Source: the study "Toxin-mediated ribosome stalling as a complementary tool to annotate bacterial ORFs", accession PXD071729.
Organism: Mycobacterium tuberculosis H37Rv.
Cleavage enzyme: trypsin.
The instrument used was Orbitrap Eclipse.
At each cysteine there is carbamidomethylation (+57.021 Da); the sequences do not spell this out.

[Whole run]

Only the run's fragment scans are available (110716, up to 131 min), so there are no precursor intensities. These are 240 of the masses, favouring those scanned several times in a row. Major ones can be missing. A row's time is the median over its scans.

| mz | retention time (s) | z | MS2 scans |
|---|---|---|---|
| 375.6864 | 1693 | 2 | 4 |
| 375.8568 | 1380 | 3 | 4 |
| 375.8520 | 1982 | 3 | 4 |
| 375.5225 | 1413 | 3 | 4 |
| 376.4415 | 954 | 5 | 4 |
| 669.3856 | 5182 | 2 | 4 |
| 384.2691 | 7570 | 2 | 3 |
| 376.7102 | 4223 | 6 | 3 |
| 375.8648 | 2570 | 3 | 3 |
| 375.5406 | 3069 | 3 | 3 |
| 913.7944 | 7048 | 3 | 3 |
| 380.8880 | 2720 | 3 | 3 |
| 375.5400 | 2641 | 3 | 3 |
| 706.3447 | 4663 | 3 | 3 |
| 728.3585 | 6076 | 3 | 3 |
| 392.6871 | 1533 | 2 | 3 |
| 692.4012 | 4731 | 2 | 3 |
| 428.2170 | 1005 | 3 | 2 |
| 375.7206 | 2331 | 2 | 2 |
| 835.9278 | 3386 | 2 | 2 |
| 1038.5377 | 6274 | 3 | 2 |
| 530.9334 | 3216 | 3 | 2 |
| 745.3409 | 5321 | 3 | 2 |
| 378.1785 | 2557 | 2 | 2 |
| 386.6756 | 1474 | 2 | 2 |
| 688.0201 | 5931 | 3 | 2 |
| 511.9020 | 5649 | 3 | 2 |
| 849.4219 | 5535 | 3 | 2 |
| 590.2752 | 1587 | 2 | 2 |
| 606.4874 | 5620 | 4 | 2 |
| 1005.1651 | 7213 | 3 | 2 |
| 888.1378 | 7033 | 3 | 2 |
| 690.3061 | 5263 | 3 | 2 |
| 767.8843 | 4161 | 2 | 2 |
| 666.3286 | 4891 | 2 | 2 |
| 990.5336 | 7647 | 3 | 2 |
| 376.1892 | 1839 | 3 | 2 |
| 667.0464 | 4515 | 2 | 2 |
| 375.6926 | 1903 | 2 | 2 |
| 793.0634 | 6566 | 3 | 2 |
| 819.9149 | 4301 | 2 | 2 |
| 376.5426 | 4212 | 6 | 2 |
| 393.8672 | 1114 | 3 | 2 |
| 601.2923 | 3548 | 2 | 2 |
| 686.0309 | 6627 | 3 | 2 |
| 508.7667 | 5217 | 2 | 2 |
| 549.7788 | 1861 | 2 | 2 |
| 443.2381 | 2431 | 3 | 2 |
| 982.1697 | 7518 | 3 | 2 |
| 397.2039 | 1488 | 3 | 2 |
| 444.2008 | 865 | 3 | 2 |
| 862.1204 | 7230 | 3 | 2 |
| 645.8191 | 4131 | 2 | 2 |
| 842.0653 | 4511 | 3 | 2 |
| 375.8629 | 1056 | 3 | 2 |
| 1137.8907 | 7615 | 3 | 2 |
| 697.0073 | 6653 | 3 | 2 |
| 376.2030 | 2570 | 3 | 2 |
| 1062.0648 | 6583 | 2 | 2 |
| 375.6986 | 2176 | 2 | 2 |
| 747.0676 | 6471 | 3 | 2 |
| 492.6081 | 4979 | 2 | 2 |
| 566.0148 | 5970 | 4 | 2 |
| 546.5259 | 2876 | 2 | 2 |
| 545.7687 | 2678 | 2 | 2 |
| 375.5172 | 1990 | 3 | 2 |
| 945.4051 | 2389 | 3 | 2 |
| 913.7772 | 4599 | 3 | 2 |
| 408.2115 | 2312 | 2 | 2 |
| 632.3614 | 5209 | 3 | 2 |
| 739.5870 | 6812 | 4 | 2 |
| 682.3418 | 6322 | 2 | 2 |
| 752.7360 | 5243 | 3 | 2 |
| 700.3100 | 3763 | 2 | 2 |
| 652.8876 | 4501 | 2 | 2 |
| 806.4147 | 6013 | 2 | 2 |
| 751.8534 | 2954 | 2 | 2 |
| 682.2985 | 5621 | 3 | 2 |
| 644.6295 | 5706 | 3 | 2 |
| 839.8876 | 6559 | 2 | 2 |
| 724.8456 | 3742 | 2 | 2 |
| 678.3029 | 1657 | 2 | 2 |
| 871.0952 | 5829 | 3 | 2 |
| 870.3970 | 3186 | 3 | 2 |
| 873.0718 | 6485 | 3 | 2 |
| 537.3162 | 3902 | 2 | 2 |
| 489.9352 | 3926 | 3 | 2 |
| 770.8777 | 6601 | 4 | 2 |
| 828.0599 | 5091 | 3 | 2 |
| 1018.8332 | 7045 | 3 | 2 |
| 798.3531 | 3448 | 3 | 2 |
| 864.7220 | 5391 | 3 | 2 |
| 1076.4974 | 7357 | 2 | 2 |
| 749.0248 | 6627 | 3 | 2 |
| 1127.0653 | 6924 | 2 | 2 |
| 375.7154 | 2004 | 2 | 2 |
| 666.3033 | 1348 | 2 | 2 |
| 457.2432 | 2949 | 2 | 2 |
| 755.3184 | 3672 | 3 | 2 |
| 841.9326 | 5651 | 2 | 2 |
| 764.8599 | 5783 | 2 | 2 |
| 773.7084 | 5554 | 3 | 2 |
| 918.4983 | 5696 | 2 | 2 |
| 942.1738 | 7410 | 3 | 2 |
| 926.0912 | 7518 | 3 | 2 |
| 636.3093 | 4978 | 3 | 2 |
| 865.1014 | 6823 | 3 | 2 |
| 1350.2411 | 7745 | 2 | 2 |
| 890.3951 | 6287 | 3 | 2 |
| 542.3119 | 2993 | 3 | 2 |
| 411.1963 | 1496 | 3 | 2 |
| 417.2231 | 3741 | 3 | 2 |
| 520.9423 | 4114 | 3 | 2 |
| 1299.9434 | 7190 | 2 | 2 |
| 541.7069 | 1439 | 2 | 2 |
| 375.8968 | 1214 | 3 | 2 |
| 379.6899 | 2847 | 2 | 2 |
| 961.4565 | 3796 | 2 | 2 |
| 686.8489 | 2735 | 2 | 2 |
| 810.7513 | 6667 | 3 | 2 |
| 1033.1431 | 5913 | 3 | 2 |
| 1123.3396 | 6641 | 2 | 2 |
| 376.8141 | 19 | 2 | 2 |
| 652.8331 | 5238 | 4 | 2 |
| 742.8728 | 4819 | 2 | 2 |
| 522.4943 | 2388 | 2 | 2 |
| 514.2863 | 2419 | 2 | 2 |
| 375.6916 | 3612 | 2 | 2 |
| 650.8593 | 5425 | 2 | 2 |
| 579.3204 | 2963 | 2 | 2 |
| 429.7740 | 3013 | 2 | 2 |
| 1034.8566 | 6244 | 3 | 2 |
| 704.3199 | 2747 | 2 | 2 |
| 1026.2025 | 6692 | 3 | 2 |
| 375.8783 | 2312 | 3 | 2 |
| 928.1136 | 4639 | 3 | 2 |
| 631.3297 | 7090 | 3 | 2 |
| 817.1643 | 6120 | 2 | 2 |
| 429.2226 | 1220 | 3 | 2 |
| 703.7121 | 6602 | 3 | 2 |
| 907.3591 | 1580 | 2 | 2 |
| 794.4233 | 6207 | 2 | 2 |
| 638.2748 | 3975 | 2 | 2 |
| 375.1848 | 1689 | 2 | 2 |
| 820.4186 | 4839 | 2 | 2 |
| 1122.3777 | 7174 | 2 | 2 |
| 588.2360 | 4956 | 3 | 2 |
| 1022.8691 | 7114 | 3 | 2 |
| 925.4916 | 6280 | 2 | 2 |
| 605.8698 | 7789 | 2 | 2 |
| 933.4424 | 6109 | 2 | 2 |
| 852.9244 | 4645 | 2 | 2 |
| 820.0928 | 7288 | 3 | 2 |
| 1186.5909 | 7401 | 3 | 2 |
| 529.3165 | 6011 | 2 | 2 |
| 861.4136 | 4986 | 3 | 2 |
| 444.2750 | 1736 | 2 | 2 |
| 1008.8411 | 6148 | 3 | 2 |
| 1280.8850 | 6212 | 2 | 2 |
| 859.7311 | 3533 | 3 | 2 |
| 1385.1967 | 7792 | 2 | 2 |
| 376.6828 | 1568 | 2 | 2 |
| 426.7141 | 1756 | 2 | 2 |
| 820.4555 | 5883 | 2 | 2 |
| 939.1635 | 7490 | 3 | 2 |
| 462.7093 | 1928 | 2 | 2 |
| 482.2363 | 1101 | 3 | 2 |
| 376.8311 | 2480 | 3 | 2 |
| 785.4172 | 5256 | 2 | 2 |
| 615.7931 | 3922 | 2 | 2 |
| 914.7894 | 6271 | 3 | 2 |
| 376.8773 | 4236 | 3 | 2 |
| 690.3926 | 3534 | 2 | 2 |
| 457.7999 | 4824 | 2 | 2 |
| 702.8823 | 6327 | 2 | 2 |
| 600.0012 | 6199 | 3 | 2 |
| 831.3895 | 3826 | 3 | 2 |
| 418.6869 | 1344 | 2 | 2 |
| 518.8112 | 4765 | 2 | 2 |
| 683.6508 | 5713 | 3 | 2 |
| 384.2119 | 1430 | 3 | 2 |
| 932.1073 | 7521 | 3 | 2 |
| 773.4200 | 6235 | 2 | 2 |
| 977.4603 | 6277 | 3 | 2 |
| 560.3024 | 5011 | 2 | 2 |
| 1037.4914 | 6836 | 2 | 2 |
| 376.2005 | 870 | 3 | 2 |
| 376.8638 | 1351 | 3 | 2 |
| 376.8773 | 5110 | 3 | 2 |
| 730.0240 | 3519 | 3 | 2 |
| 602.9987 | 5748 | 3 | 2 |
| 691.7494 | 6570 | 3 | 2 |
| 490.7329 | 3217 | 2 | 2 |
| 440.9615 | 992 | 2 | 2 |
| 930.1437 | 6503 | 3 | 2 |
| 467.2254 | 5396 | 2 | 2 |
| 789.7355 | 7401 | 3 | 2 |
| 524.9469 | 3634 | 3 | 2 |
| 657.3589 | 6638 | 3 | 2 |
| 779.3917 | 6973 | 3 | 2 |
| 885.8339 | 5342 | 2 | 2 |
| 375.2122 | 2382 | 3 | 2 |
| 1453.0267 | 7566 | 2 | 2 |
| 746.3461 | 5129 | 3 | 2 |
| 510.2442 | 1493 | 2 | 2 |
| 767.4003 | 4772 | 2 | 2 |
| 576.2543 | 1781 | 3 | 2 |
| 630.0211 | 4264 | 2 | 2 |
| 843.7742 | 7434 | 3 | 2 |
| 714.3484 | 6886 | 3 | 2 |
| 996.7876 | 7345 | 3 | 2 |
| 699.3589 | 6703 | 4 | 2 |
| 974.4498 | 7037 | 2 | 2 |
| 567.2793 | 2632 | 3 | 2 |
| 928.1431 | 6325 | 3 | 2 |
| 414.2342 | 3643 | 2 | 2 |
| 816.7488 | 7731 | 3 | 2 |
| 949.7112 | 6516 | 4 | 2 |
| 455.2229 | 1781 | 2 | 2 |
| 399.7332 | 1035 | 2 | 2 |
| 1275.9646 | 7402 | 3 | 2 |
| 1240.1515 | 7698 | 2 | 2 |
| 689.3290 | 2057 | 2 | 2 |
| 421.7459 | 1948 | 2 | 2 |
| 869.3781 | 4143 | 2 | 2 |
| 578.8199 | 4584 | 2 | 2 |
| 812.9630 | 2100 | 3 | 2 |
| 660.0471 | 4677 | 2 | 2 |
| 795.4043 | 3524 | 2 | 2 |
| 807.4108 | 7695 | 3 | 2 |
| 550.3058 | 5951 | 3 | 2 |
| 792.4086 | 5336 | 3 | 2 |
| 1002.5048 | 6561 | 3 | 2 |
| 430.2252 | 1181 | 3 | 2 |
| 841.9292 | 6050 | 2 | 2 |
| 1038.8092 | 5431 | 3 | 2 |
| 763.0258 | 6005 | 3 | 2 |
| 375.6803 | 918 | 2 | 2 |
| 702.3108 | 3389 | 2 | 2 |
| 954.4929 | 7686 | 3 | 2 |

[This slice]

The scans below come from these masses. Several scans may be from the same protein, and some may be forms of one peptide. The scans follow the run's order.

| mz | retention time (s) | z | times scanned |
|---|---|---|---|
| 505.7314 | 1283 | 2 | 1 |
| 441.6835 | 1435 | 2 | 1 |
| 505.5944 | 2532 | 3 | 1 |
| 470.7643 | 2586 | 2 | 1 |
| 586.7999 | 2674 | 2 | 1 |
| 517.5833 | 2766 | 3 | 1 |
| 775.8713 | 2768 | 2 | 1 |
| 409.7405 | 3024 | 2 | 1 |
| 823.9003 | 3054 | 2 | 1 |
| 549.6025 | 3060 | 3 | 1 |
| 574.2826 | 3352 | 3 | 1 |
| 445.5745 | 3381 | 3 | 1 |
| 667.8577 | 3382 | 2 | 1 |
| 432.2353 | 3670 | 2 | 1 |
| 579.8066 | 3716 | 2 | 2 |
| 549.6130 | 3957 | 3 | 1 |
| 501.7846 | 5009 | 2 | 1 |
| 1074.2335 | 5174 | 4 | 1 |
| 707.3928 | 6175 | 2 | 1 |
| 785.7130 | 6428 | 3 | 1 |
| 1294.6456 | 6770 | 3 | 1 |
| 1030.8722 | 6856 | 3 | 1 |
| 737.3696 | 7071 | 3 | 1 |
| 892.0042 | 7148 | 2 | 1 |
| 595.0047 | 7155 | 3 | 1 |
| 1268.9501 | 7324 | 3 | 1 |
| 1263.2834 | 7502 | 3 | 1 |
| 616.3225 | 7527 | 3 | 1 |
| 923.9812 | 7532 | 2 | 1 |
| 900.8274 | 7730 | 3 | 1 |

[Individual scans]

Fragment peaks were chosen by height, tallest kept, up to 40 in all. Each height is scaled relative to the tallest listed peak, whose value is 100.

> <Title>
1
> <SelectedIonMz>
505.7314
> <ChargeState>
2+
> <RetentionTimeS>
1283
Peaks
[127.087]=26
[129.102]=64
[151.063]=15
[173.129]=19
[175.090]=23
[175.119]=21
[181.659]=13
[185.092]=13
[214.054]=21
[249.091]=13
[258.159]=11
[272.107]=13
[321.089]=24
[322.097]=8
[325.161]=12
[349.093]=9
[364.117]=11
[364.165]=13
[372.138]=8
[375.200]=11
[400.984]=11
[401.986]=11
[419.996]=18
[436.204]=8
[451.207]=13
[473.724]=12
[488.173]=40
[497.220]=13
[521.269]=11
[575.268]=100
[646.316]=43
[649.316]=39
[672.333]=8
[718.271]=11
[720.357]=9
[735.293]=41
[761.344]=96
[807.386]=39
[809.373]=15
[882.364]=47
Putative peptide: KFCPNCGK
Confidence in the match: 0.99
Protein: Large ribosomal subunit protein bL33B (rpmG2, P9WH95)
Matched peaks: y1-H2O = 129.102, b2-H2O = 258.159, y3 = 364.165, int(CPN) = 372.138, b3 = 436.204, parent-NH3 2+ = 497.220, y5 = 575.268, y6-NH3 = 718.271, y6 = 735.293, y7 = 882.364
Further peaks fit a co-eluting peptide: TM[Oxidation]DAAEAER, charge 2, m/z 505.22; its peaks: y1 = 175.119, b2 = 249.091, b3 = 364.117, y3 = 375.200, y6 = 646.316, y7 = 761.344

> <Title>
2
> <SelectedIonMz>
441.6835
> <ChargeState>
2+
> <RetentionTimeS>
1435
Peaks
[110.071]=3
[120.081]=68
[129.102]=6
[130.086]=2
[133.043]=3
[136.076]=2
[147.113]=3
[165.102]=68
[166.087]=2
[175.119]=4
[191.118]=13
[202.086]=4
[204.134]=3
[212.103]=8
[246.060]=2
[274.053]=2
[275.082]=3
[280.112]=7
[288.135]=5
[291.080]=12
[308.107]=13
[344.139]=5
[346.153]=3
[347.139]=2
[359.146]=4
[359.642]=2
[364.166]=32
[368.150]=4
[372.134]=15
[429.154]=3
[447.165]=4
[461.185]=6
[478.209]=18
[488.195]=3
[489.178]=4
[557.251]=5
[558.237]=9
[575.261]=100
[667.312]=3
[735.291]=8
Against scan 1, the neutral mass is about 128.10 Da lighter. Recurring here: that scan's y3, y5 and y6. Moved by the same mass: that scan's b3 to 308.107 (b2 here).
Putative peptide: FCPNCGK
Confidence in the match: 0.99
Protein: Large ribosomal subunit protein bL33B (rpmG2, P9WH95)
Matched peaks: imm. F = 120.081, y1-H2O = 129.102, y1-NH3 = 130.086, imm. C(cam) = 133.043, y1 = 147.113, y2 = 204.134, int(PN) = 212.103, int(NC) = 275.082, a2 = 280.112, y5 2+ = 288.135, b2 = 308.107, y3-H2O = 346.153, y3-NH3 = 347.139, y3 = 364.166, y6 2+ = 368.150, int(CPN) = 372.134, int(PNCG) = 429.154, y4-NH3 = 461.185, y4 = 478.209, y5-NH3 = 558.237, y5 = 575.261, y6 = 735.291

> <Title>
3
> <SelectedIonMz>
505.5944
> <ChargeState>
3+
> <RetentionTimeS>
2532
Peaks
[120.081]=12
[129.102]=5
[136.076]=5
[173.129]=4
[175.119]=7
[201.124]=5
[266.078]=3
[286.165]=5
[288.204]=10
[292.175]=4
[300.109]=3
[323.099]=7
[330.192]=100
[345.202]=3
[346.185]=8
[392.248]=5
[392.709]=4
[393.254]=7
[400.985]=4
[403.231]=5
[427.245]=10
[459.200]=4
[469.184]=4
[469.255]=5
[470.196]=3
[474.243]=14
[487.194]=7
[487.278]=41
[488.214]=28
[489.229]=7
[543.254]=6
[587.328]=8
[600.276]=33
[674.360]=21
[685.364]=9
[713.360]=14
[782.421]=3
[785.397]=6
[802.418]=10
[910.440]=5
Putative peptide: REAADGIQSLQGNR
Confidence in the match: 0.99
Protein: FHA domain-containing protein FhaA (fhaA, P71590)
Matched peaks: y1 = 175.119, y3 = 346.185, y7-H2O 2+ = 392.709, y4 = 474.243, b5 = 543.254, y5 = 587.328, b6 = 600.276, y6 = 674.360, a7 = 685.364, b7 = 713.360, y7-NH3 = 785.397, y7 = 802.418, b9-H2O = 910.440

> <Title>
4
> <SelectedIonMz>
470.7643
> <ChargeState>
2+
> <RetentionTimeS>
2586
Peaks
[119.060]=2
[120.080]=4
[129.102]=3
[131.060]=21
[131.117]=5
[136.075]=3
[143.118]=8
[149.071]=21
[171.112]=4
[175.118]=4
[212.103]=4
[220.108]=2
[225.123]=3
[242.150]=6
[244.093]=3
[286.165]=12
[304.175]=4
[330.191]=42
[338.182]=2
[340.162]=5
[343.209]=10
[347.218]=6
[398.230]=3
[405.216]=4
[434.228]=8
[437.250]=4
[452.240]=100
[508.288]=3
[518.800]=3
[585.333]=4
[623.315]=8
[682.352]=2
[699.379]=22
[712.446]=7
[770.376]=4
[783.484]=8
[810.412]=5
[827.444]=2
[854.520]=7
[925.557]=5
Putative peptide: LQNLEARP
Confidence in the match: 0.99
Protein: Putative esterase Rv1847 (Rv1847, P9WIM3)
Matched peaks: b2-NH3 = 225.123, b2 = 242.150, b3-H2O = 338.182, y3 = 343.209, y7-H2O 2+ = 405.216, y5 = 585.333, y6-NH3 = 682.352, y6 = 699.379, y7-NH3 = 810.412, y7 = 827.444
Further peaks fit a co-eluting peptide: VAADQAAAGALKPAR, charge 3, m/z 470.60; its peaks: b2 = 171.112, y1 = 175.118, y7 = 712.446, y8 = 783.484, y9 = 854.520, y10 = 925.557

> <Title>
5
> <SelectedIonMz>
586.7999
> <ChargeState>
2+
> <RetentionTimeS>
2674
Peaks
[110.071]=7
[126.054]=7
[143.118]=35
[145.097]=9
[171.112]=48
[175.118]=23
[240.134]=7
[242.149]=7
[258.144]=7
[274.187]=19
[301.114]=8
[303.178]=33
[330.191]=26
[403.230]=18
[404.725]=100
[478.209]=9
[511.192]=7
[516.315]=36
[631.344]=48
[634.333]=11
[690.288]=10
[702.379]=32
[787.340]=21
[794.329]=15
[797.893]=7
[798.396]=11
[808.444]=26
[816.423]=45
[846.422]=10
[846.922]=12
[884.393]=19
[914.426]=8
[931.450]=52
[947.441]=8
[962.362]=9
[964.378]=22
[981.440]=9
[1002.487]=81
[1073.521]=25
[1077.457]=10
Putative peptide: VAADNADIEVR
Confidence in the match: 0.99
Protein: Sensor-like histidine kinase SenX3 (senX3, P9WGK5)
Matched peaks: a2 = 143.118, b2 = 171.112, y1 = 175.118, b3 = 242.149, y2 = 274.187, int(ADN) = 301.114, y3 = 403.230, y4 = 516.315, y5 = 631.344, y6 = 702.379, y7 = 816.423, y8-NH3 = 914.426, y8 = 931.450, y9 = 1002.487, y10 = 1073.521

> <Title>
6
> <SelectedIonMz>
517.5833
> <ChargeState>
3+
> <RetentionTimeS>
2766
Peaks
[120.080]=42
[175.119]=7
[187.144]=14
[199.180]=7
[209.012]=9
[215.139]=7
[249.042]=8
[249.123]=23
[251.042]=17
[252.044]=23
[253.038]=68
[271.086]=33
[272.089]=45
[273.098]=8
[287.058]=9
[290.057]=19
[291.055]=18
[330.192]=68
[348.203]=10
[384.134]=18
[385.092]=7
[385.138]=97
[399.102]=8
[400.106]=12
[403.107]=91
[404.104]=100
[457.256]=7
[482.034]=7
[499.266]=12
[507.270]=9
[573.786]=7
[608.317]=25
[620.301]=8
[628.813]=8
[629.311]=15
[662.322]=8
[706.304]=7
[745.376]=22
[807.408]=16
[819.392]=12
Putative peptide: FEQSSNLHTGQFR
Confidence in the match: 0.90
Protein: FHA domain-containing protein FhaA (fhaA, P71590)
Matched peaks: imm. F = 120.080, y1 = 175.119, a2 = 249.123, y4 = 507.270, y10 2+ = 573.786, y5 = 608.317, y11-H2O 2+ = 628.813, y11-NH3 2+ = 629.311, y6 = 745.376

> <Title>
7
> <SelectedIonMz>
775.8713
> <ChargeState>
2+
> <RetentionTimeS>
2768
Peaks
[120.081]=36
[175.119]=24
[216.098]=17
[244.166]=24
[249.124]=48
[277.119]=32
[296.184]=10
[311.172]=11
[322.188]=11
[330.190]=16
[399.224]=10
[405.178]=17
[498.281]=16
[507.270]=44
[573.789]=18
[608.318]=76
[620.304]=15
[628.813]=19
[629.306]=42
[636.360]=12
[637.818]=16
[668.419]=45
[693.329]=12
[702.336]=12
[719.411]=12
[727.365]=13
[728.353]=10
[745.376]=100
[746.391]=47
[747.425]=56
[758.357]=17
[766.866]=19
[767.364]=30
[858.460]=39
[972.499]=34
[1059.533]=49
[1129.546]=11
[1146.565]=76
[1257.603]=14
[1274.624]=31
The same neutral mass as scan 6, in a different charge state and at about the same time. The peaks in common include that scan's y1, y4, y5, y6 and y10 2+.
Putative peptide: FEQSSNLHTGQFR
Confidence in the match: 0.99
Protein: FHA domain-containing protein FhaA (fhaA, P71590)
Matched peaks: imm. F = 120.081, y1 = 175.119, int(QS) = 216.098, a2 = 249.124, b2 = 277.119, y2 = 322.188, b3 = 405.178, y4 = 507.270, y10 2+ = 573.789, y5 = 608.318, y11-H2O 2+ = 628.813, y11-NH3 2+ = 629.306, y11 2+ = 637.818, y12-H2O 2+ = 693.329, y12 2+ = 702.336, y6-H2O = 727.365, y6-NH3 = 728.353, y6 = 745.376, parent-H2O 2+ = 766.866, parent-NH3 2+ = 767.364, y7 = 858.460, y8 = 972.499, y9 = 1059.533, y10-NH3 = 1129.546, y10 = 1146.565, y11-NH3 = 1257.603, y11 = 1274.624

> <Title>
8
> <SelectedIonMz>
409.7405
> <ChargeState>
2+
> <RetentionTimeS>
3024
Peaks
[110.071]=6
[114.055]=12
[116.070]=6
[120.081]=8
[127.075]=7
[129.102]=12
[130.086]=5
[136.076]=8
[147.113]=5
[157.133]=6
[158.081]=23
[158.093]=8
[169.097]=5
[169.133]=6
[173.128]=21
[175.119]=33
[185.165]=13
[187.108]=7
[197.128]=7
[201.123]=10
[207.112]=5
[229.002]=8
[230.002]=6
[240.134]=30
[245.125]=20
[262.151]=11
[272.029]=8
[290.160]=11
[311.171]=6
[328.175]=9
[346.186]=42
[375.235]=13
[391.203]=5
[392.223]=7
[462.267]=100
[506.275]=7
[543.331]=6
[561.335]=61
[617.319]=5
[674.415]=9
Putative peptide: GSLVSISR
Confidence in the match: 0.99
Protein: Sensor-like histidine kinase SenX3 (senX3, P9WGK5)
Matched peaks: y1-NH3 = 158.093, int(VS-H2O) = 169.097, int(SL-CO) = 173.128, y1 = 175.119, int(VS) = 187.108, int(SL) = 201.123, b3-H2O = 240.134, y2-NH3 = 245.125, y2 = 262.151, y3 = 375.235, y4 = 462.267, y5 = 561.335, y6 = 674.415

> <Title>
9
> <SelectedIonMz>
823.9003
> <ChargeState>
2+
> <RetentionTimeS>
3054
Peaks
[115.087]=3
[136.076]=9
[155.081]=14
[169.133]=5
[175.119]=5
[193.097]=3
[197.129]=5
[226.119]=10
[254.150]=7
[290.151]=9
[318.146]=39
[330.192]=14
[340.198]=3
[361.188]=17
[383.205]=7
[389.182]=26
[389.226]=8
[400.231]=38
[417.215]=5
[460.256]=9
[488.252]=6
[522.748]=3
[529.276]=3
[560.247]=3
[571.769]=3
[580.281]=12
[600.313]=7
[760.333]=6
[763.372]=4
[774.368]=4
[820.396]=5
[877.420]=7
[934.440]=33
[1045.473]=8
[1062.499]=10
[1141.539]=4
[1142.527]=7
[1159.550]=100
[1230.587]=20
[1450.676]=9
Putative peptide: VPGYAPQGGGYAEPAGR
Confidence in the match: 0.99
Protein: FHA domain-containing protein FhaA (fhaA, P71590)
Matched peaks: imm. Y = 136.076, int(PG) = 155.081, a2 = 169.133, y1 = 175.119, b2 = 197.129, int(PQ) = 226.119, b3 = 254.150, int(PGY) = 318.146, y4-NH3 = 383.205, int(PGYA) = 389.182, y4 = 400.231, b4 = 417.215, a5 = 460.256, b5 = 488.252, y11-H2O 2+ = 522.748, y5 = 529.276, int(PQGGGY) = 560.247, y12-NH3 2+ = 571.769, y12 2+ = 580.281, y6 = 600.313, y7 = 763.372, y16 2+ = 774.368, y8 = 820.396, y9 = 877.420, y10 = 934.440, y11-NH3 = 1045.473, y11 = 1062.499, y12-H2O = 1141.539, y12-NH3 = 1142.527, y12 = 1159.550, y13 = 1230.587, y15 = 1450.676

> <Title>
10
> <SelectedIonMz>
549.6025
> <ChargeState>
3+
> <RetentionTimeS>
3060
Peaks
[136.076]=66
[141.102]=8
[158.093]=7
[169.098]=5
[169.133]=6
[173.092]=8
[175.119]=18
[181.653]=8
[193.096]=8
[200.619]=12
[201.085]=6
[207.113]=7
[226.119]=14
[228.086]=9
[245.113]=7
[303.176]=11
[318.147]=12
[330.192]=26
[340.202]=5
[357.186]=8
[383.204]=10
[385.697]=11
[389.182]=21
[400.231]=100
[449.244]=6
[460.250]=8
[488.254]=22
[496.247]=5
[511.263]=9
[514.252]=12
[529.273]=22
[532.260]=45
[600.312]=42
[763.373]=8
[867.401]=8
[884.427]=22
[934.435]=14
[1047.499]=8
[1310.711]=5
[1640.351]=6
The same neutral mass as scan 9, in a different charge state and at about the same time. Recurring here: scan 9's b5, y1, y4, y5, y6, y7 and y10.
Putative peptide: VPGYAPQGGGYAEPAGR
Confidence in the match: 0.99
Protein: FHA domain-containing protein FhaA (fhaA, P71590)
Matched peaks: imm. Y = 136.076, int(AP-CO) = 141.102, y1-NH3 = 158.093, int(AP) = 169.098, a2 = 169.133, int(AE-CO) = 173.092, y1 = 175.119, y4 2+ = 200.619, int(AE) = 201.085, int(PQ) = 226.119, y3 = 303.176, int(PGY) = 318.147, y4-NH3 = 383.204, int(PGYA) = 389.182, y4 = 400.231, b5 = 488.254, y5-H2O = 511.263, y5 = 529.273, y6 = 600.312, y7 = 763.373, b10-NH3 = 867.401, b10 = 884.427, y10 = 934.435, b11 = 1047.499

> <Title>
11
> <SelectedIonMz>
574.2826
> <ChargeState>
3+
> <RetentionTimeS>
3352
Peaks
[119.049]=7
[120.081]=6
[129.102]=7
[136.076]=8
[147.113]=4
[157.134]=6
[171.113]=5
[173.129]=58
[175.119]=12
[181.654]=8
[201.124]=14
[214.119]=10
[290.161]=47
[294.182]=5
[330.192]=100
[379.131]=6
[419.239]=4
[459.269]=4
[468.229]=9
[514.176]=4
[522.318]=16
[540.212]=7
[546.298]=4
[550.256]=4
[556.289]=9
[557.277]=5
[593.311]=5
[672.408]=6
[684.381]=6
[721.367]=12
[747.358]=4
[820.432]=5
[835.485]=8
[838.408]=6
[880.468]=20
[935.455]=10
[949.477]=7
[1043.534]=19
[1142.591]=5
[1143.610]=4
Putative peptide: SISSGM[Oxidation]VYGTAEPLHR
Confidence in the match: 0.90
Protein: Putative esterase Rv1847 (Rv1847, P9WIM3)
Matched peaks: imm. Y = 136.076, a2 = 173.129, y1 = 175.119, b2 = 201.124, int(SSGM[Oxidation]) = 379.131, y4 = 522.318, y8 = 880.468, b10-CH4SO = 935.455, y9 = 1043.534, y10 = 1142.591

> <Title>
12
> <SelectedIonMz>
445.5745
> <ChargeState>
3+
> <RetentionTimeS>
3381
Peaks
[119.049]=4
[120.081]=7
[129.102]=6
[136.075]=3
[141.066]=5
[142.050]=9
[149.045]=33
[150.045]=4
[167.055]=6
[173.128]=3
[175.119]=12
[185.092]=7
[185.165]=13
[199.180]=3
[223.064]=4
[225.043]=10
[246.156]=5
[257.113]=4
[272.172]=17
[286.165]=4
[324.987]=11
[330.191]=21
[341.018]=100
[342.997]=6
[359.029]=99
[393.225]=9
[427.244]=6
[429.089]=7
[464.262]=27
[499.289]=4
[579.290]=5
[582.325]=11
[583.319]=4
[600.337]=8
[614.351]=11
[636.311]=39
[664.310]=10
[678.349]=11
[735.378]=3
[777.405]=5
Putative peptide: KLEQTVGDAFAR
Confidence in the match: 0.99
Protein: FHA domain-containing protein FhaA (fhaA, P71590)
Matched peaks: imm. F = 120.081, y1 = 175.119, y2 = 246.156, y3 = 393.225, y4 = 464.262, b4 = 499.289, y5 = 579.290, b5-H2O = 582.325, b5 = 600.337, y6 = 636.311, y7 = 735.378

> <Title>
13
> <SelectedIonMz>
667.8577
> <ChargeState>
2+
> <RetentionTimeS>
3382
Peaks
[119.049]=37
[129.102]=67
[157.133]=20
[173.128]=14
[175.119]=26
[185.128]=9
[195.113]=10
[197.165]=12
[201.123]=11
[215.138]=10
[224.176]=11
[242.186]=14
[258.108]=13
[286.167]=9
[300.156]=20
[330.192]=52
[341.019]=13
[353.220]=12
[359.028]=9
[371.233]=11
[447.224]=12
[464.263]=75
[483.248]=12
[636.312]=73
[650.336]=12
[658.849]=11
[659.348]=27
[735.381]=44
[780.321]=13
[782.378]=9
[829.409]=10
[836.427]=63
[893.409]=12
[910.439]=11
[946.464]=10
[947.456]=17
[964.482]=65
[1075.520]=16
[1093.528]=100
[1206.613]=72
Same neutral mass as scan 12, at another charge and at about the same time. Shared peaks include that scan's y1, y4, y6 and y7.
Putative peptide: KLEQTVGDAFAR
Confidence in the match: 0.99
Protein: FHA domain-containing protein FhaA (fhaA, P71590)
Matched peaks: int(TV-CO) = 173.128, y1 = 175.119, int(TV) = 201.123, b2-H2O = 224.176, b2 = 242.186, int(EQ) = 258.108, b3-H2O = 353.220, b3 = 371.233, y4 = 464.263, y6 = 636.312, parent-H2O 2+ = 658.849, parent-NH3 2+ = 659.348, y7 = 735.381, y8 = 836.427, y9-H2O = 946.464, y9-NH3 = 947.456, y9 = 964.482, y10-H2O = 1075.520, y10 = 1093.528, y11 = 1206.613

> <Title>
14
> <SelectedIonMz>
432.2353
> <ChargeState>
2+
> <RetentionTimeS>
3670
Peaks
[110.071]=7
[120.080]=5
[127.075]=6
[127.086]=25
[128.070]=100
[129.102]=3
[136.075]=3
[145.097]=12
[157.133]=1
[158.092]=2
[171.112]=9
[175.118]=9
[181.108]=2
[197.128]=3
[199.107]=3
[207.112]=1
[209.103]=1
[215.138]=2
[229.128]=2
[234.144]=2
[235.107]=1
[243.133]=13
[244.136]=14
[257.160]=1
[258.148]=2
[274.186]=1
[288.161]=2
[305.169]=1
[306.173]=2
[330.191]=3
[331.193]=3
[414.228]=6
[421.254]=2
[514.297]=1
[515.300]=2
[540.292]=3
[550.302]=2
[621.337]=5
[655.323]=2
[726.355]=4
Putative peptide: ELAEFVR
Confidence in the match: 0.99
Protein: GTPase Obg (obg, P9WMT1)
Matched peaks: imm. F = 120.080, y1-NH3 = 158.092, y1 = 175.118, a2 = 215.138, b2 = 243.133, y2-NH3 = 257.160, y2 = 274.186, y3 = 421.254, y4 = 550.302, y5 = 621.337

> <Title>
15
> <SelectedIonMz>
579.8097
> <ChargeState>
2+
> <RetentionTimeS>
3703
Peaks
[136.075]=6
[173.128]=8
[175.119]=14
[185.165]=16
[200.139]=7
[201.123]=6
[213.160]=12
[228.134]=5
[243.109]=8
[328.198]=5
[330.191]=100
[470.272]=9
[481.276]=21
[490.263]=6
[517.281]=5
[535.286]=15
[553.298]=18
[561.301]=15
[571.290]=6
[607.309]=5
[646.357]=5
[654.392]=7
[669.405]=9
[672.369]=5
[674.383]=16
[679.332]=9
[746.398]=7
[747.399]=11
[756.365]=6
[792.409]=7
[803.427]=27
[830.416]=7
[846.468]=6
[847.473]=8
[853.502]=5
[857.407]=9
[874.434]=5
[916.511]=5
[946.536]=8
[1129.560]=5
Putative peptide: GANIEIAVTDR
Confidence in the match: 0.99
Protein: Sensor-like histidine kinase SenX3 (senX3, P9WGK5)
Matched peaks: y1 = 175.119, b3 = 243.109, y4 = 490.263, y5 = 561.301, y6 = 674.383, y7 = 803.427, y8 = 916.511

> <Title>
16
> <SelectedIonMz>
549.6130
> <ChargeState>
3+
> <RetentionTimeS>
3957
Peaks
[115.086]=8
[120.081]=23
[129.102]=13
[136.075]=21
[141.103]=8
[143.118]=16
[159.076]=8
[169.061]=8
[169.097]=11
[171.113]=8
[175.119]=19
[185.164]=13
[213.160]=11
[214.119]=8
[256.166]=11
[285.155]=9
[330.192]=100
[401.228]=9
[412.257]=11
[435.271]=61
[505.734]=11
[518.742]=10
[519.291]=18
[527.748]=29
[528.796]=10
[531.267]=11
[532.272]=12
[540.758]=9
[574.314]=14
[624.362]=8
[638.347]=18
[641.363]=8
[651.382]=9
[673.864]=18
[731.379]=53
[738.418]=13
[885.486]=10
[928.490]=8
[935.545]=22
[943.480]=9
Putative peptide: GQDAQFRLPDTGVSR
Confidence in the match: 0.90
Protein: FHA domain-containing protein FhaA (fhaA, P71590)
Matched peaks: imm. F = 120.081, b2-NH3 = 169.061, y1 = 175.119, y5 = 519.291, y10 2+ = 574.314, y11 2+ = 638.347, y12 2+ = 673.864, y7 = 731.379

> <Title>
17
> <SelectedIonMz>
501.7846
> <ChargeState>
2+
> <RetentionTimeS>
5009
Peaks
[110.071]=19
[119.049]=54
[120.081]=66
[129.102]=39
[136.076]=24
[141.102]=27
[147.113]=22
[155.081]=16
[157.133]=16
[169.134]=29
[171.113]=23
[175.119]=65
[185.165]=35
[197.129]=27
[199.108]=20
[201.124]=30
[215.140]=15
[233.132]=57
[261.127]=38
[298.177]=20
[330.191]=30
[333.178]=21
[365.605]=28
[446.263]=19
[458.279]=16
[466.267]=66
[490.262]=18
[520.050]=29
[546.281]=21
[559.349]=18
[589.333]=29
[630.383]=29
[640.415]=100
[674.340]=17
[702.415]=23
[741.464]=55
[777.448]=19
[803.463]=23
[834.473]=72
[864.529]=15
Putative peptide: APGFALLGEK
Confidence in the match: 0.99
Protein: GTPase Obg (obg, P9WMT1)
Matched peaks: imm. F = 120.081, y1-H2O = 129.102, a2 = 141.102, y1 = 147.113, y3 = 333.178, y4 = 446.263, y9 2+ = 466.267, y5 = 559.349, y6 = 630.383, y7 = 777.448, y8 = 834.473

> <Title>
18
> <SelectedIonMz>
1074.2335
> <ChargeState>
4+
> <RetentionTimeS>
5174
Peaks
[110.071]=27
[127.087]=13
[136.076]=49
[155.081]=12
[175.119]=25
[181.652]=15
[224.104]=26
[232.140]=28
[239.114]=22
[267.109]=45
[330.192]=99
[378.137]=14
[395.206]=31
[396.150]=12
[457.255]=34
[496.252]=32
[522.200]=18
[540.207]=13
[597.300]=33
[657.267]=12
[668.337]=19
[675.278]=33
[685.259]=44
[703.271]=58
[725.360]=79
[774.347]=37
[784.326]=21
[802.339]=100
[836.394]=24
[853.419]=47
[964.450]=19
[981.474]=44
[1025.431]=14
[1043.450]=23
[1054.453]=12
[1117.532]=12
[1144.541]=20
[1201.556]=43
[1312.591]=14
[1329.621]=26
Putative peptide: HEEGSYVPSGPPGPPEQRPAYPDQGGYDQGYQQGATTYGR
Confidence in the match: 0.90
Protein: FHA domain-containing protein FhaA (fhaA, P71590)
Matched peaks: imm. H = 110.071, int(GP-CO) = 127.087, imm. Y = 136.076, int(GP) = 155.081, y1 = 175.119, y2 = 232.140, a2 = 239.114, b2 = 267.109, b3-H2O = 378.137, y3 = 395.206, b3 = 396.150, y4 = 496.252, b5-H2O = 522.200, b5 = 540.207, y5 = 597.300, y6 = 668.337, a6 = 675.278, b6-H2O = 685.259, b6 = 703.271, y7 = 725.360, a7 = 774.347, b7-H2O = 784.326, b7 = 802.339, y8-NH3 = 836.394, y8 = 853.419, y9-NH3 = 964.450, y9 = 981.474, b10-H2O = 1025.431, b10 = 1043.450, y10 = 1144.541, y11 = 1201.556, y12-NH3 = 1312.591, y12 = 1329.621

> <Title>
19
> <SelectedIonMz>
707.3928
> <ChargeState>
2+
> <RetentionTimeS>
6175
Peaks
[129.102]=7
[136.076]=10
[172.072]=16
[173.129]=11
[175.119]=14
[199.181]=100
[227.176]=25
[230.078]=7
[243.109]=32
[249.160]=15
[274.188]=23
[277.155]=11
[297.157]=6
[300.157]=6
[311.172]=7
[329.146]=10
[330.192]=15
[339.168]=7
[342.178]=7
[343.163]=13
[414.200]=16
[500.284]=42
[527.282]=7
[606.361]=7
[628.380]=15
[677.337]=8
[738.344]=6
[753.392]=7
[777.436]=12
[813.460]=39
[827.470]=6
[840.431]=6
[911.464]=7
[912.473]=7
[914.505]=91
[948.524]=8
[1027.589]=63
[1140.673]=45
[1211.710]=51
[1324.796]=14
Putative peptide: YLLIASPAGAYFK
Confidence in the match: 0.90
Protein: Branched-chain-amino-acid aminotransferase (ilvE, P9WQ75)
Matched peaks: y1-H2O = 129.102, imm. Y = 136.076, a2 = 249.160, b2 = 277.155, y7 = 753.392, y8 = 840.431, y9 = 911.464, y9 13C = 912.473
Further peaks fit a co-eluting peptide: LINGAVNDLALITGQKPEVR, charge 3, m/z 707.74; its peaks: y1 = 175.119, b2 = 227.176, y2 = 274.188, y4 = 500.284, y5 = 628.380, y7 = 813.460, y8 = 914.505, y9 = 1027.589, y10 = 1140.673, y11 = 1211.710, y12 = 1324.796

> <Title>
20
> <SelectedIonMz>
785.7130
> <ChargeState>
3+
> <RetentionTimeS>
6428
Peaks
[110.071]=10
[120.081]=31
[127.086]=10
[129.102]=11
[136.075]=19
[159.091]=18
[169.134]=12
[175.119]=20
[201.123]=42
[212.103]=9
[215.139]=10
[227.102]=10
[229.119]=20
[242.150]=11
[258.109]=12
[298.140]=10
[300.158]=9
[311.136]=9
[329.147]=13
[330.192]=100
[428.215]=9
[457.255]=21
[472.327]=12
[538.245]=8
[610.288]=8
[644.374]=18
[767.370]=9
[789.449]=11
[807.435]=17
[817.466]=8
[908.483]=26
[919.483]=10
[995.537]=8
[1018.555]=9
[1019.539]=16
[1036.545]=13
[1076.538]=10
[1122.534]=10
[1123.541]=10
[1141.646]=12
Putative peptide: DLADYIQEQGWQTYGDVVVR
Confidence in the match: 0.90
Protein: FHA domain-containing protein FhaA (fhaA, P71590)
Matched peaks: imm. Y = 136.075, imm. W = 159.091, y1 = 175.119, a2 = 201.123, b2 = 229.119, b3 = 300.158, y4 = 472.327, y6 = 644.374, y7 = 807.435, y8 = 908.483, y9 = 1036.545

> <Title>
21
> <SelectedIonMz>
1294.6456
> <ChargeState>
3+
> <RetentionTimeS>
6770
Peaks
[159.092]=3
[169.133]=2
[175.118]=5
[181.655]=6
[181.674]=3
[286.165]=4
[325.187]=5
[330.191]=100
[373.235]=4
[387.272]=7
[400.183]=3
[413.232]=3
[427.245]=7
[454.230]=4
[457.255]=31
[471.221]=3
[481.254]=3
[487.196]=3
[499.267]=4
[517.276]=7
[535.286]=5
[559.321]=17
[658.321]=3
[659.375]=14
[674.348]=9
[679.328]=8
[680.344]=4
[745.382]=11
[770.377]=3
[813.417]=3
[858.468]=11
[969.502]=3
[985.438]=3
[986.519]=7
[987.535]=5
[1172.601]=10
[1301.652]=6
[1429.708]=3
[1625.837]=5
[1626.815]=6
Putative peptide: WDGQVALLADLNSTNGTTVNNAPVQEWQLADGDVIR selected as M+1
Confidence in the match: 0.85
Could also be: none of these (0.15)
Protein: FHA domain-containing protein FhaA (fhaA, P71590)
Matched peaks: imm. W = 159.092, y1 = 175.118, int(PVQ) = 325.187, y3 = 387.272, int(DGQV) = 400.183, int(PVQE) = 454.230, b4 = 487.196, int(WQLA) = 499.267, y5 = 559.321, y6 = 674.348, y7 = 745.382, b7 = 770.377, y14 2+ = 813.417, y8 = 858.468, y9-NH3 = 969.502, y9 = 986.519, y10 = 1172.601, y11 = 1301.652, y12 = 1429.708, y14 = 1625.837

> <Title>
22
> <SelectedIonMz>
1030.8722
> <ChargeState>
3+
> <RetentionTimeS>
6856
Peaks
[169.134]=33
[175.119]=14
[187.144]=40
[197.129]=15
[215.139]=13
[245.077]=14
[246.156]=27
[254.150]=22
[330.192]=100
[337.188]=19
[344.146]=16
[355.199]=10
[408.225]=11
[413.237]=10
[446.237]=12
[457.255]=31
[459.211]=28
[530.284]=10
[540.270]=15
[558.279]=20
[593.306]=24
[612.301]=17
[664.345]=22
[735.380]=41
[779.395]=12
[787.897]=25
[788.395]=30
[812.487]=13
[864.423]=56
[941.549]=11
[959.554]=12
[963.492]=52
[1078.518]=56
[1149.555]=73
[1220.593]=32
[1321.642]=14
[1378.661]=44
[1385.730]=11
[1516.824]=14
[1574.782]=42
Putative peptide: TIDEVFTGKPLTTIPVGTAADVEAAFAEAR
Confidence in the match: 0.99
Protein: Putative succinate-semialdehyde dehydrogenase [NADP(+)] 2 (gabD2, P9WNX7)
Matched peaks: y1 = 175.119, a2 = 187.144, b2-H2O = 197.129, b2 = 215.139, int(DE) = 245.077, y2 = 246.156, int(PVG) = 254.150, int(DEV) = 344.146, int(PVGT) = 355.199, int(PLTT) = 413.237, y4 = 446.237, b4 = 459.211, a5 = 530.284, b5-H2O = 540.270, b5 = 558.279, y5 = 593.306, y6 = 664.345, y7 = 735.380, y16 2+ = 787.897, y16 2+ 13C = 788.395, y8 = 864.423, y9 = 963.492, y10 = 1078.518, y11 = 1149.555, y12 = 1220.593, y13 = 1321.642, y14 = 1378.661, b13-H2O = 1385.730, b14 = 1516.824, y16 = 1574.782

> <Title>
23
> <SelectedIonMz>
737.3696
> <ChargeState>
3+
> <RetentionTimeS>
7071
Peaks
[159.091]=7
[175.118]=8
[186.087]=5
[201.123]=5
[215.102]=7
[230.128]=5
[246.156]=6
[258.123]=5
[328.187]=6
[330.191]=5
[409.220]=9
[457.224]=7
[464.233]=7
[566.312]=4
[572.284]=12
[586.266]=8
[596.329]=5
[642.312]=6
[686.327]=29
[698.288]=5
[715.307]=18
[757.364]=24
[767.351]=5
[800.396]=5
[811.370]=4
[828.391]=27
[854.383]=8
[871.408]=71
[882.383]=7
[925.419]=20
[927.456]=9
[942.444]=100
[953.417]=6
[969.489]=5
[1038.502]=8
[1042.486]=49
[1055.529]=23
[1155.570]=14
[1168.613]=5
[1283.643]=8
Putative peptide: WAAQEEIVDLIANANYYAR
Confidence in the match: 0.99
Protein: Putative succinate-semialdehyde dehydrogenase [NADP(+)] 2 (gabD2, P9WNX7)
Matched peaks: imm. W = 159.091, y1 = 175.118, int(AN) = 186.087, int(VD) = 215.102, a2 = 230.128, y2 = 246.156, b2 = 258.123, int(IVD) = 328.187, y3 = 409.220, b4 = 457.224, y4 = 572.284, b5 = 586.266, y5 = 686.327, b6 = 715.307, y6 = 757.364, a7 = 800.396, b7-NH3 = 811.370, b7 = 828.391, y7-NH3 = 854.383, y7 = 871.408, y8-NH3 = 925.419, b8 = 927.456, y8 = 942.444, y9-NH3 = 1038.502, b9 = 1042.486, y9 = 1055.529, b10 = 1155.570, y10 = 1168.613, y11 = 1283.643

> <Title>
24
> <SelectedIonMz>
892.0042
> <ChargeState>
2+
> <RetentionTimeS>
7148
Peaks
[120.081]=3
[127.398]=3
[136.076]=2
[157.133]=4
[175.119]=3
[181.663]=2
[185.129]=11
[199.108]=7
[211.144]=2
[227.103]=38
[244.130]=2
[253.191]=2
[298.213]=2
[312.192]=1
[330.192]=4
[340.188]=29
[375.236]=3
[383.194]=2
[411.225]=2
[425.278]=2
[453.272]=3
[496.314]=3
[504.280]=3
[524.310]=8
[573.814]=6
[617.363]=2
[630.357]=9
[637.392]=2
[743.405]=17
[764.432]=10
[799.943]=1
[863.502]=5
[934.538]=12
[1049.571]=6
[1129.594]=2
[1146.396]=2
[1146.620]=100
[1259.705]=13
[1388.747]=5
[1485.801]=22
Putative peptide: LAIPELPDAVFIESLR
Confidence in the match: 0.99
Protein: Branched-chain-amino-acid aminotransferase (ilvE, P9WQ75)
Matched peaks: imm. F = 120.081, a2 = 157.133, y1 = 175.119, b2 = 185.129, int(PE-CO) = 199.108, int(IP) = 211.144, int(PE) = 227.103, b3 = 298.213, int(IPE) = 340.188, y3 = 375.236, int(PDAV) = 383.194, int(AIPE) = 411.225, int(IPEL) = 453.272, a5 = 496.314, y4 = 504.280, b5 = 524.310, y10 2+ = 573.814, y5 = 617.363, y11 2+ = 630.357, b6 = 637.392, y13 2+ = 743.405, y6 = 764.432, y14 2+ = 799.943, y7 = 863.502, y8 = 934.538, y9 = 1049.571, y10-NH3 = 1129.594, y10 = 1146.620, y11 = 1259.705, y12 = 1388.747, y13 = 1485.801

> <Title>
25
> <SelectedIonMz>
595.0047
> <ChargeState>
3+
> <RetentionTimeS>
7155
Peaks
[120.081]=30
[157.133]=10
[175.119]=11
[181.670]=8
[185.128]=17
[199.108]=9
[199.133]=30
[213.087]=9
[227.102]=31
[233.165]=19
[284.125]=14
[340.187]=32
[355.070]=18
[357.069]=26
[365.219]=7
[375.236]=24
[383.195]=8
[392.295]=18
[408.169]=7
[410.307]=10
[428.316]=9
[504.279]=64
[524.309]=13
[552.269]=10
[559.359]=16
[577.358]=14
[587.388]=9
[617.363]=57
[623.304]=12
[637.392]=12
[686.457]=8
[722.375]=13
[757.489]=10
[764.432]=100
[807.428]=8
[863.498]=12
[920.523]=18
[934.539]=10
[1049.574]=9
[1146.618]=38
Same neutral mass as scan 24, at another charge and at about the same time. Shared peaks include that scan's y3, y4, y5, y6, y7, y8, y9 and y10.
Putative peptide: LAIPELPDAVFIESLR
Confidence in the match: 0.99
Protein: Branched-chain-amino-acid aminotransferase (ilvE, P9WQ75)
Matched peaks: imm. F = 120.081, a2 = 157.133, y1 = 175.119, b2 = 185.128, int(PE-CO) = 199.108, int(PD) = 213.087, int(PE) = 227.102, int(PDA) = 284.125, int(IPE) = 340.187, y3 = 375.236, int(PDAV) = 383.195, y4 = 504.279, b5 = 524.309, int(PELPD) = 552.269, y5 = 617.363, int(PELPDA) = 623.304, b6 = 637.392, y6 = 764.432, y7 = 863.498, y8 = 934.539, y9 = 1049.574, y10 = 1146.618

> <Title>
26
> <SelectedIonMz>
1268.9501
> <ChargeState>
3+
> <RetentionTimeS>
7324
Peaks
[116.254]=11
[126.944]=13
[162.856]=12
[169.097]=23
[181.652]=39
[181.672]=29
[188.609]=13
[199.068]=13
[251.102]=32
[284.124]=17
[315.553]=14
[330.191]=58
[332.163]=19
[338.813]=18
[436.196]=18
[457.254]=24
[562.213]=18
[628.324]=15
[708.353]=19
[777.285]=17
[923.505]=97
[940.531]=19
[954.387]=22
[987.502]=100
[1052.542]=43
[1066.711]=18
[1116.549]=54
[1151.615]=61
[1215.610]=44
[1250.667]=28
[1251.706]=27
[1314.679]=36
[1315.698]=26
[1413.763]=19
Putative peptide: DYDPAYSAAFEAQLAQHAGELAAVVVEPVVQGAGGM[Oxidation]R selected as M+1
Confidence in the match: 0.60
Could also be: none of these (0.40)
Protein: Adenosylmethionine-8-amino-7-oxononanoate aminotransferase (bioA, P9WQ81), if the peptide is right
Matched peaks: a2 = 251.102, int(DPA) = 284.124, y4 = 436.196, b5 = 562.213, y10-CH4SO = 923.505, b9 = 954.387, y10 = 987.502, y11-CH4SO = 1052.542, y11 = 1116.549, y12-CH4SO = 1151.615, y12 = 1215.610, y13 = 1314.679

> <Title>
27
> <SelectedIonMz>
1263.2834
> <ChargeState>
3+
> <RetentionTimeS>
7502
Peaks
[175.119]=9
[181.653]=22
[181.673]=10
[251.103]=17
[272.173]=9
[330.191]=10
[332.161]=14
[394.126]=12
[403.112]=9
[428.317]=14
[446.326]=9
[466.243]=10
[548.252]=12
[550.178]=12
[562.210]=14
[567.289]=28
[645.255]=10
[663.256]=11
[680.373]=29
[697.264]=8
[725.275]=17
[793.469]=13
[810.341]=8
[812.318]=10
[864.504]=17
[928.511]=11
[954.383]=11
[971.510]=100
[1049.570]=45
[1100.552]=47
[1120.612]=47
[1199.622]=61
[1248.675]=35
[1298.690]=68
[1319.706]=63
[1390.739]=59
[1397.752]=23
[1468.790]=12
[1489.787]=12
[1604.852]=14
Putative peptide: DYDPAYSAAFEAQLAQHAGELAAVVVEPVVQGAGGMR
Confidence in the match: 0.90
Protein: Adenosylmethionine-8-amino-7-oxononanoate aminotransferase (bioA, P9WQ81)
Matched peaks: y1 = 175.119, a2 = 251.103, int(PAY) = 332.161, b3 = 394.126, y6 = 548.252, b5 = 562.210, b6 = 725.275, b7 = 812.318, b9 = 954.383, y10 = 971.510, y11 = 1100.552, y12 = 1199.622, y13 = 1298.690, y14 = 1397.752, y15 = 1468.790
Further peaks fit a co-eluting peptide: IFDDGDFLDVAAQAGQAIITGYAR, charge 2, m/z 1264.13; its peaks: y4 = 466.243, y5 = 567.289, y6 = 680.373, y10 = 1049.570, y11 = 1120.612, y12 = 1248.675, y13 = 1319.706, y14 = 1390.739

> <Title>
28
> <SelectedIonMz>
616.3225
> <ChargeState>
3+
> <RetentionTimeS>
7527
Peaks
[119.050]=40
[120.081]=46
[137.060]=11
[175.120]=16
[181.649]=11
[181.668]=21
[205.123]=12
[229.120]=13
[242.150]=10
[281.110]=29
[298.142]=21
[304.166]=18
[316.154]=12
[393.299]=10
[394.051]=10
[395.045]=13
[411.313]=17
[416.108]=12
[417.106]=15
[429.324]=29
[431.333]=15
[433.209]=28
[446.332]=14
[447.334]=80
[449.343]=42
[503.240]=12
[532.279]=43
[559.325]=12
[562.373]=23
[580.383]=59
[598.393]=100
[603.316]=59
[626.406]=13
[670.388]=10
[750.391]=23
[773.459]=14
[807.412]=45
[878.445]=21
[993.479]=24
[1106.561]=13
Putative peptide: DSLLQLAIDAGFAVEER
Confidence in the match: 0.99
Protein: Branched-chain-amino-acid aminotransferase (ilvE, P9WQ75)
Matched peaks: imm. F = 120.081, y1 = 175.120, b3-H2O = 298.142, y2 = 304.166, b3 = 316.154, y3 = 433.209, y4 = 532.279, y5 = 603.316, b6 = 670.388, y6 = 750.391, y7 = 807.412, y8 = 878.445, y9 = 993.479, y10 = 1106.561

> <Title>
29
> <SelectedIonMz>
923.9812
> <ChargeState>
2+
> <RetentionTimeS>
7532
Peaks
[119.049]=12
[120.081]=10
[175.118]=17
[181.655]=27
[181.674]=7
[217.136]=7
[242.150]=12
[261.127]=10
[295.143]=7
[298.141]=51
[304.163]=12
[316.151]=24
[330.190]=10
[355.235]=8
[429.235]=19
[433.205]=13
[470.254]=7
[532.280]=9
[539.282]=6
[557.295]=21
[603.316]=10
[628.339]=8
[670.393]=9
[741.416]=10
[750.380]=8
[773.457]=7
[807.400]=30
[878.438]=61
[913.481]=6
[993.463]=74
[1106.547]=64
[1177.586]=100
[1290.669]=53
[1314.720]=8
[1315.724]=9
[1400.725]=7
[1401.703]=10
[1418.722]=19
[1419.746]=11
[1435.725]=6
Same neutral mass as scan 28, in a different charge state and at about the same time. Recurring here: that scan's y2, y3, y5, y6, y7, y8, y9 and y10.
Putative peptide: DSLLQLAIDAGFAVEER
Confidence in the match: 0.99
Protein: Branched-chain-amino-acid aminotransferase (ilvE, P9WQ75)
Matched peaks: imm. F = 120.081, y1 = 175.118, int(LQ) = 242.150, b3-H2O = 298.141, y2 = 304.163, b3 = 316.151, int(LLQ) = 355.235, b4 = 429.235, y3 = 433.205, b5-H2O = 539.282, b5 = 557.295, y5 = 603.316, b7 = 741.416, y6 = 750.380, y7 = 807.400, y8 = 878.438, y9 = 993.463, y10 = 1106.547, y11 = 1177.586, y12 = 1290.669, y13-H2O = 1400.725, y13-NH3 = 1401.703, y13 = 1418.722

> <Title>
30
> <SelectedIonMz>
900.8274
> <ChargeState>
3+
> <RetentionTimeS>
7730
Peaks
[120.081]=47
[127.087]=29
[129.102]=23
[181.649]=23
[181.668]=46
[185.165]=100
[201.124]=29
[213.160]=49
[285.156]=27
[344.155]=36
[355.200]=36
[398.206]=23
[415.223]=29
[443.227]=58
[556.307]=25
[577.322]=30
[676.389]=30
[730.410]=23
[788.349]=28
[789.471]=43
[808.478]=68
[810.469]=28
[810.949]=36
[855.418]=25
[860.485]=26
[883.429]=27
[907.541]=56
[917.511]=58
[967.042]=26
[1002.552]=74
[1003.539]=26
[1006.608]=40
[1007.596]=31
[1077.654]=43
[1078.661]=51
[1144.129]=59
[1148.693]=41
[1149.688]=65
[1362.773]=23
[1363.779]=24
Putative peptide: LVSDPSVAVNVADADVAAVVGHLLAAAR
Confidence in the match: 0.90
Protein: Conserved protein (Rv3472, I6YG83)
Matched peaks: a2 = 185.165, b2 = 213.160, int(AVN) = 285.156, int(PSVA) = 355.200, b4 = 415.223, y8 = 808.478, y9 = 907.541, y10 = 1006.608, y11 = 1077.654, y11 13C = 1078.661, y12 = 1148.693, y14 = 1362.773, y14 13C = 1363.779

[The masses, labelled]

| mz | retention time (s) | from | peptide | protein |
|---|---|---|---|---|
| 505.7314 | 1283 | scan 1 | KFCPNCGK | rpmG2 |
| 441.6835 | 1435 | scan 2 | FCPNCGK | rpmG2 |
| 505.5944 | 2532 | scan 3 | REAADGIQSLQGNR | fhaA |
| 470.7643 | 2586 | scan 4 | LQNLEARP | Rv1847 |
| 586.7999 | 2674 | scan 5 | VAADNADIEVR | senX3 |
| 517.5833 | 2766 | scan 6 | FEQSSNLHTGQFR | fhaA |
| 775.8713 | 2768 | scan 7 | FEQSSNLHTGQFR | fhaA |
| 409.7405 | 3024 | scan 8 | GSLVSISR | senX3 |
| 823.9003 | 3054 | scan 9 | VPGYAPQGGGYAEPAGR | fhaA |
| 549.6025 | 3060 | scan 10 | VPGYAPQGGGYAEPAGR | fhaA |
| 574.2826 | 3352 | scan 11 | SISSGM[Oxidation]VYGTAEPLHR | Rv1847 |
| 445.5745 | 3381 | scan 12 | KLEQTVGDAFAR | fhaA |
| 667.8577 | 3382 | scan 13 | KLEQTVGDAFAR | fhaA |
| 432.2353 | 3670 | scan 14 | ELAEFVR | obg |
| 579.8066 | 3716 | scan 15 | GANIEIAVTDR | senX3 |
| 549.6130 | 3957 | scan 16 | GQDAQFRLPDTGVSR | fhaA |
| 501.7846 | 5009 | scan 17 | APGFALLGEK | obg |
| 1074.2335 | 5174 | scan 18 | HEEGSYVPSGPPGPPEQRPAYPDQGGYDQGYQQGATTYGR | fhaA |
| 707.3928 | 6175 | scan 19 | YLLIASPAGAYFK | ilvE |
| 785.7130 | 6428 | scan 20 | DLADYIQEQGWQTYGDVVVR | fhaA |
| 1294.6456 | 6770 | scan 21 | WDGQVALLADLNSTNGTTVNNAPVQEWQLADGDVIR selected as M+1 | fhaA |
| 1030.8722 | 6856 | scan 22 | TIDEVFTGKPLTTIPVGTAADVEAAFAEAR | gabD2 |
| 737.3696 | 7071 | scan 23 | WAAQEEIVDLIANANYYAR | gabD2 |
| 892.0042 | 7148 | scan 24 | LAIPELPDAVFIESLR | ilvE |
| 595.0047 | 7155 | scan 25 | LAIPELPDAVFIESLR | ilvE |
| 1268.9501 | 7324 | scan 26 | DYDPAYSAAFEAQLAQHAGELAAVVVEPVVQGAGGM[Oxidation]R selected as M+1 (uncertain) | bioA, if the peptide is right |
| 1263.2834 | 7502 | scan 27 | DYDPAYSAAFEAQLAQHAGELAAVVVEPVVQGAGGMR | bioA |
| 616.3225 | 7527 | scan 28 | DSLLQLAIDAGFAVEER | ilvE |
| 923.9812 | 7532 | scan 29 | DSLLQLAIDAGFAVEER | ilvE |
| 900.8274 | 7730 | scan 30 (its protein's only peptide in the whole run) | LVSDPSVAVNVADADVAAVVGHLLAAAR | Conserved protein (I6YG83) (rests on one peptide) |

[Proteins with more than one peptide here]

- Scans 1 and 2: 2 peptides of Large ribosomal subunit protein bL33B (rpmG2, P9WH95). These scans cover residues 40-47 of its 55 residues.
- Scans 3, 6, 7, 9, 10, 12, 13, 16, 18, 20 and 21: 8 peptides of FHA domain-containing protein FhaA (fhaA, P71590). These scans cover residues 14-25, 42-55, 88-120, 328-367, 385-401, 460-474 and 481-516 of its 527 residues.
- Scans 4 and 11: 2 peptides of Putative esterase Rv1847 (Rv1847, P9WIM3). These scans cover residues 92-107 and 133-140 of its 140 residues.
- Scans 5, 8 and 15: 3 peptides of Sensor-like histidine kinase SenX3 (senX3, P9WGK5). These scans cover residues 247-257, 291-298 and 302-312 of its 410 residues.
- Scans 14 and 17: 2 peptides of GTPase Obg (obg, P9WMT1). These scans cover residues 137-146 and 301-307 of its 479 residues.
- Scans 19, 24, 25, 28 and 29: 3 peptides of Branched-chain-amino-acid aminotransferase (ilvE, P9WQ75). These scans cover residues 109-124, 166-178 and 274-290 of its 368 residues.
- Scans 22 and 23: 2 peptides of Putative succinate-semialdehyde dehydrogenase [NADP(+)] 2 (gabD2, P9WNX7). These scans cover residues 28-57 and 102-120 of its 518 residues.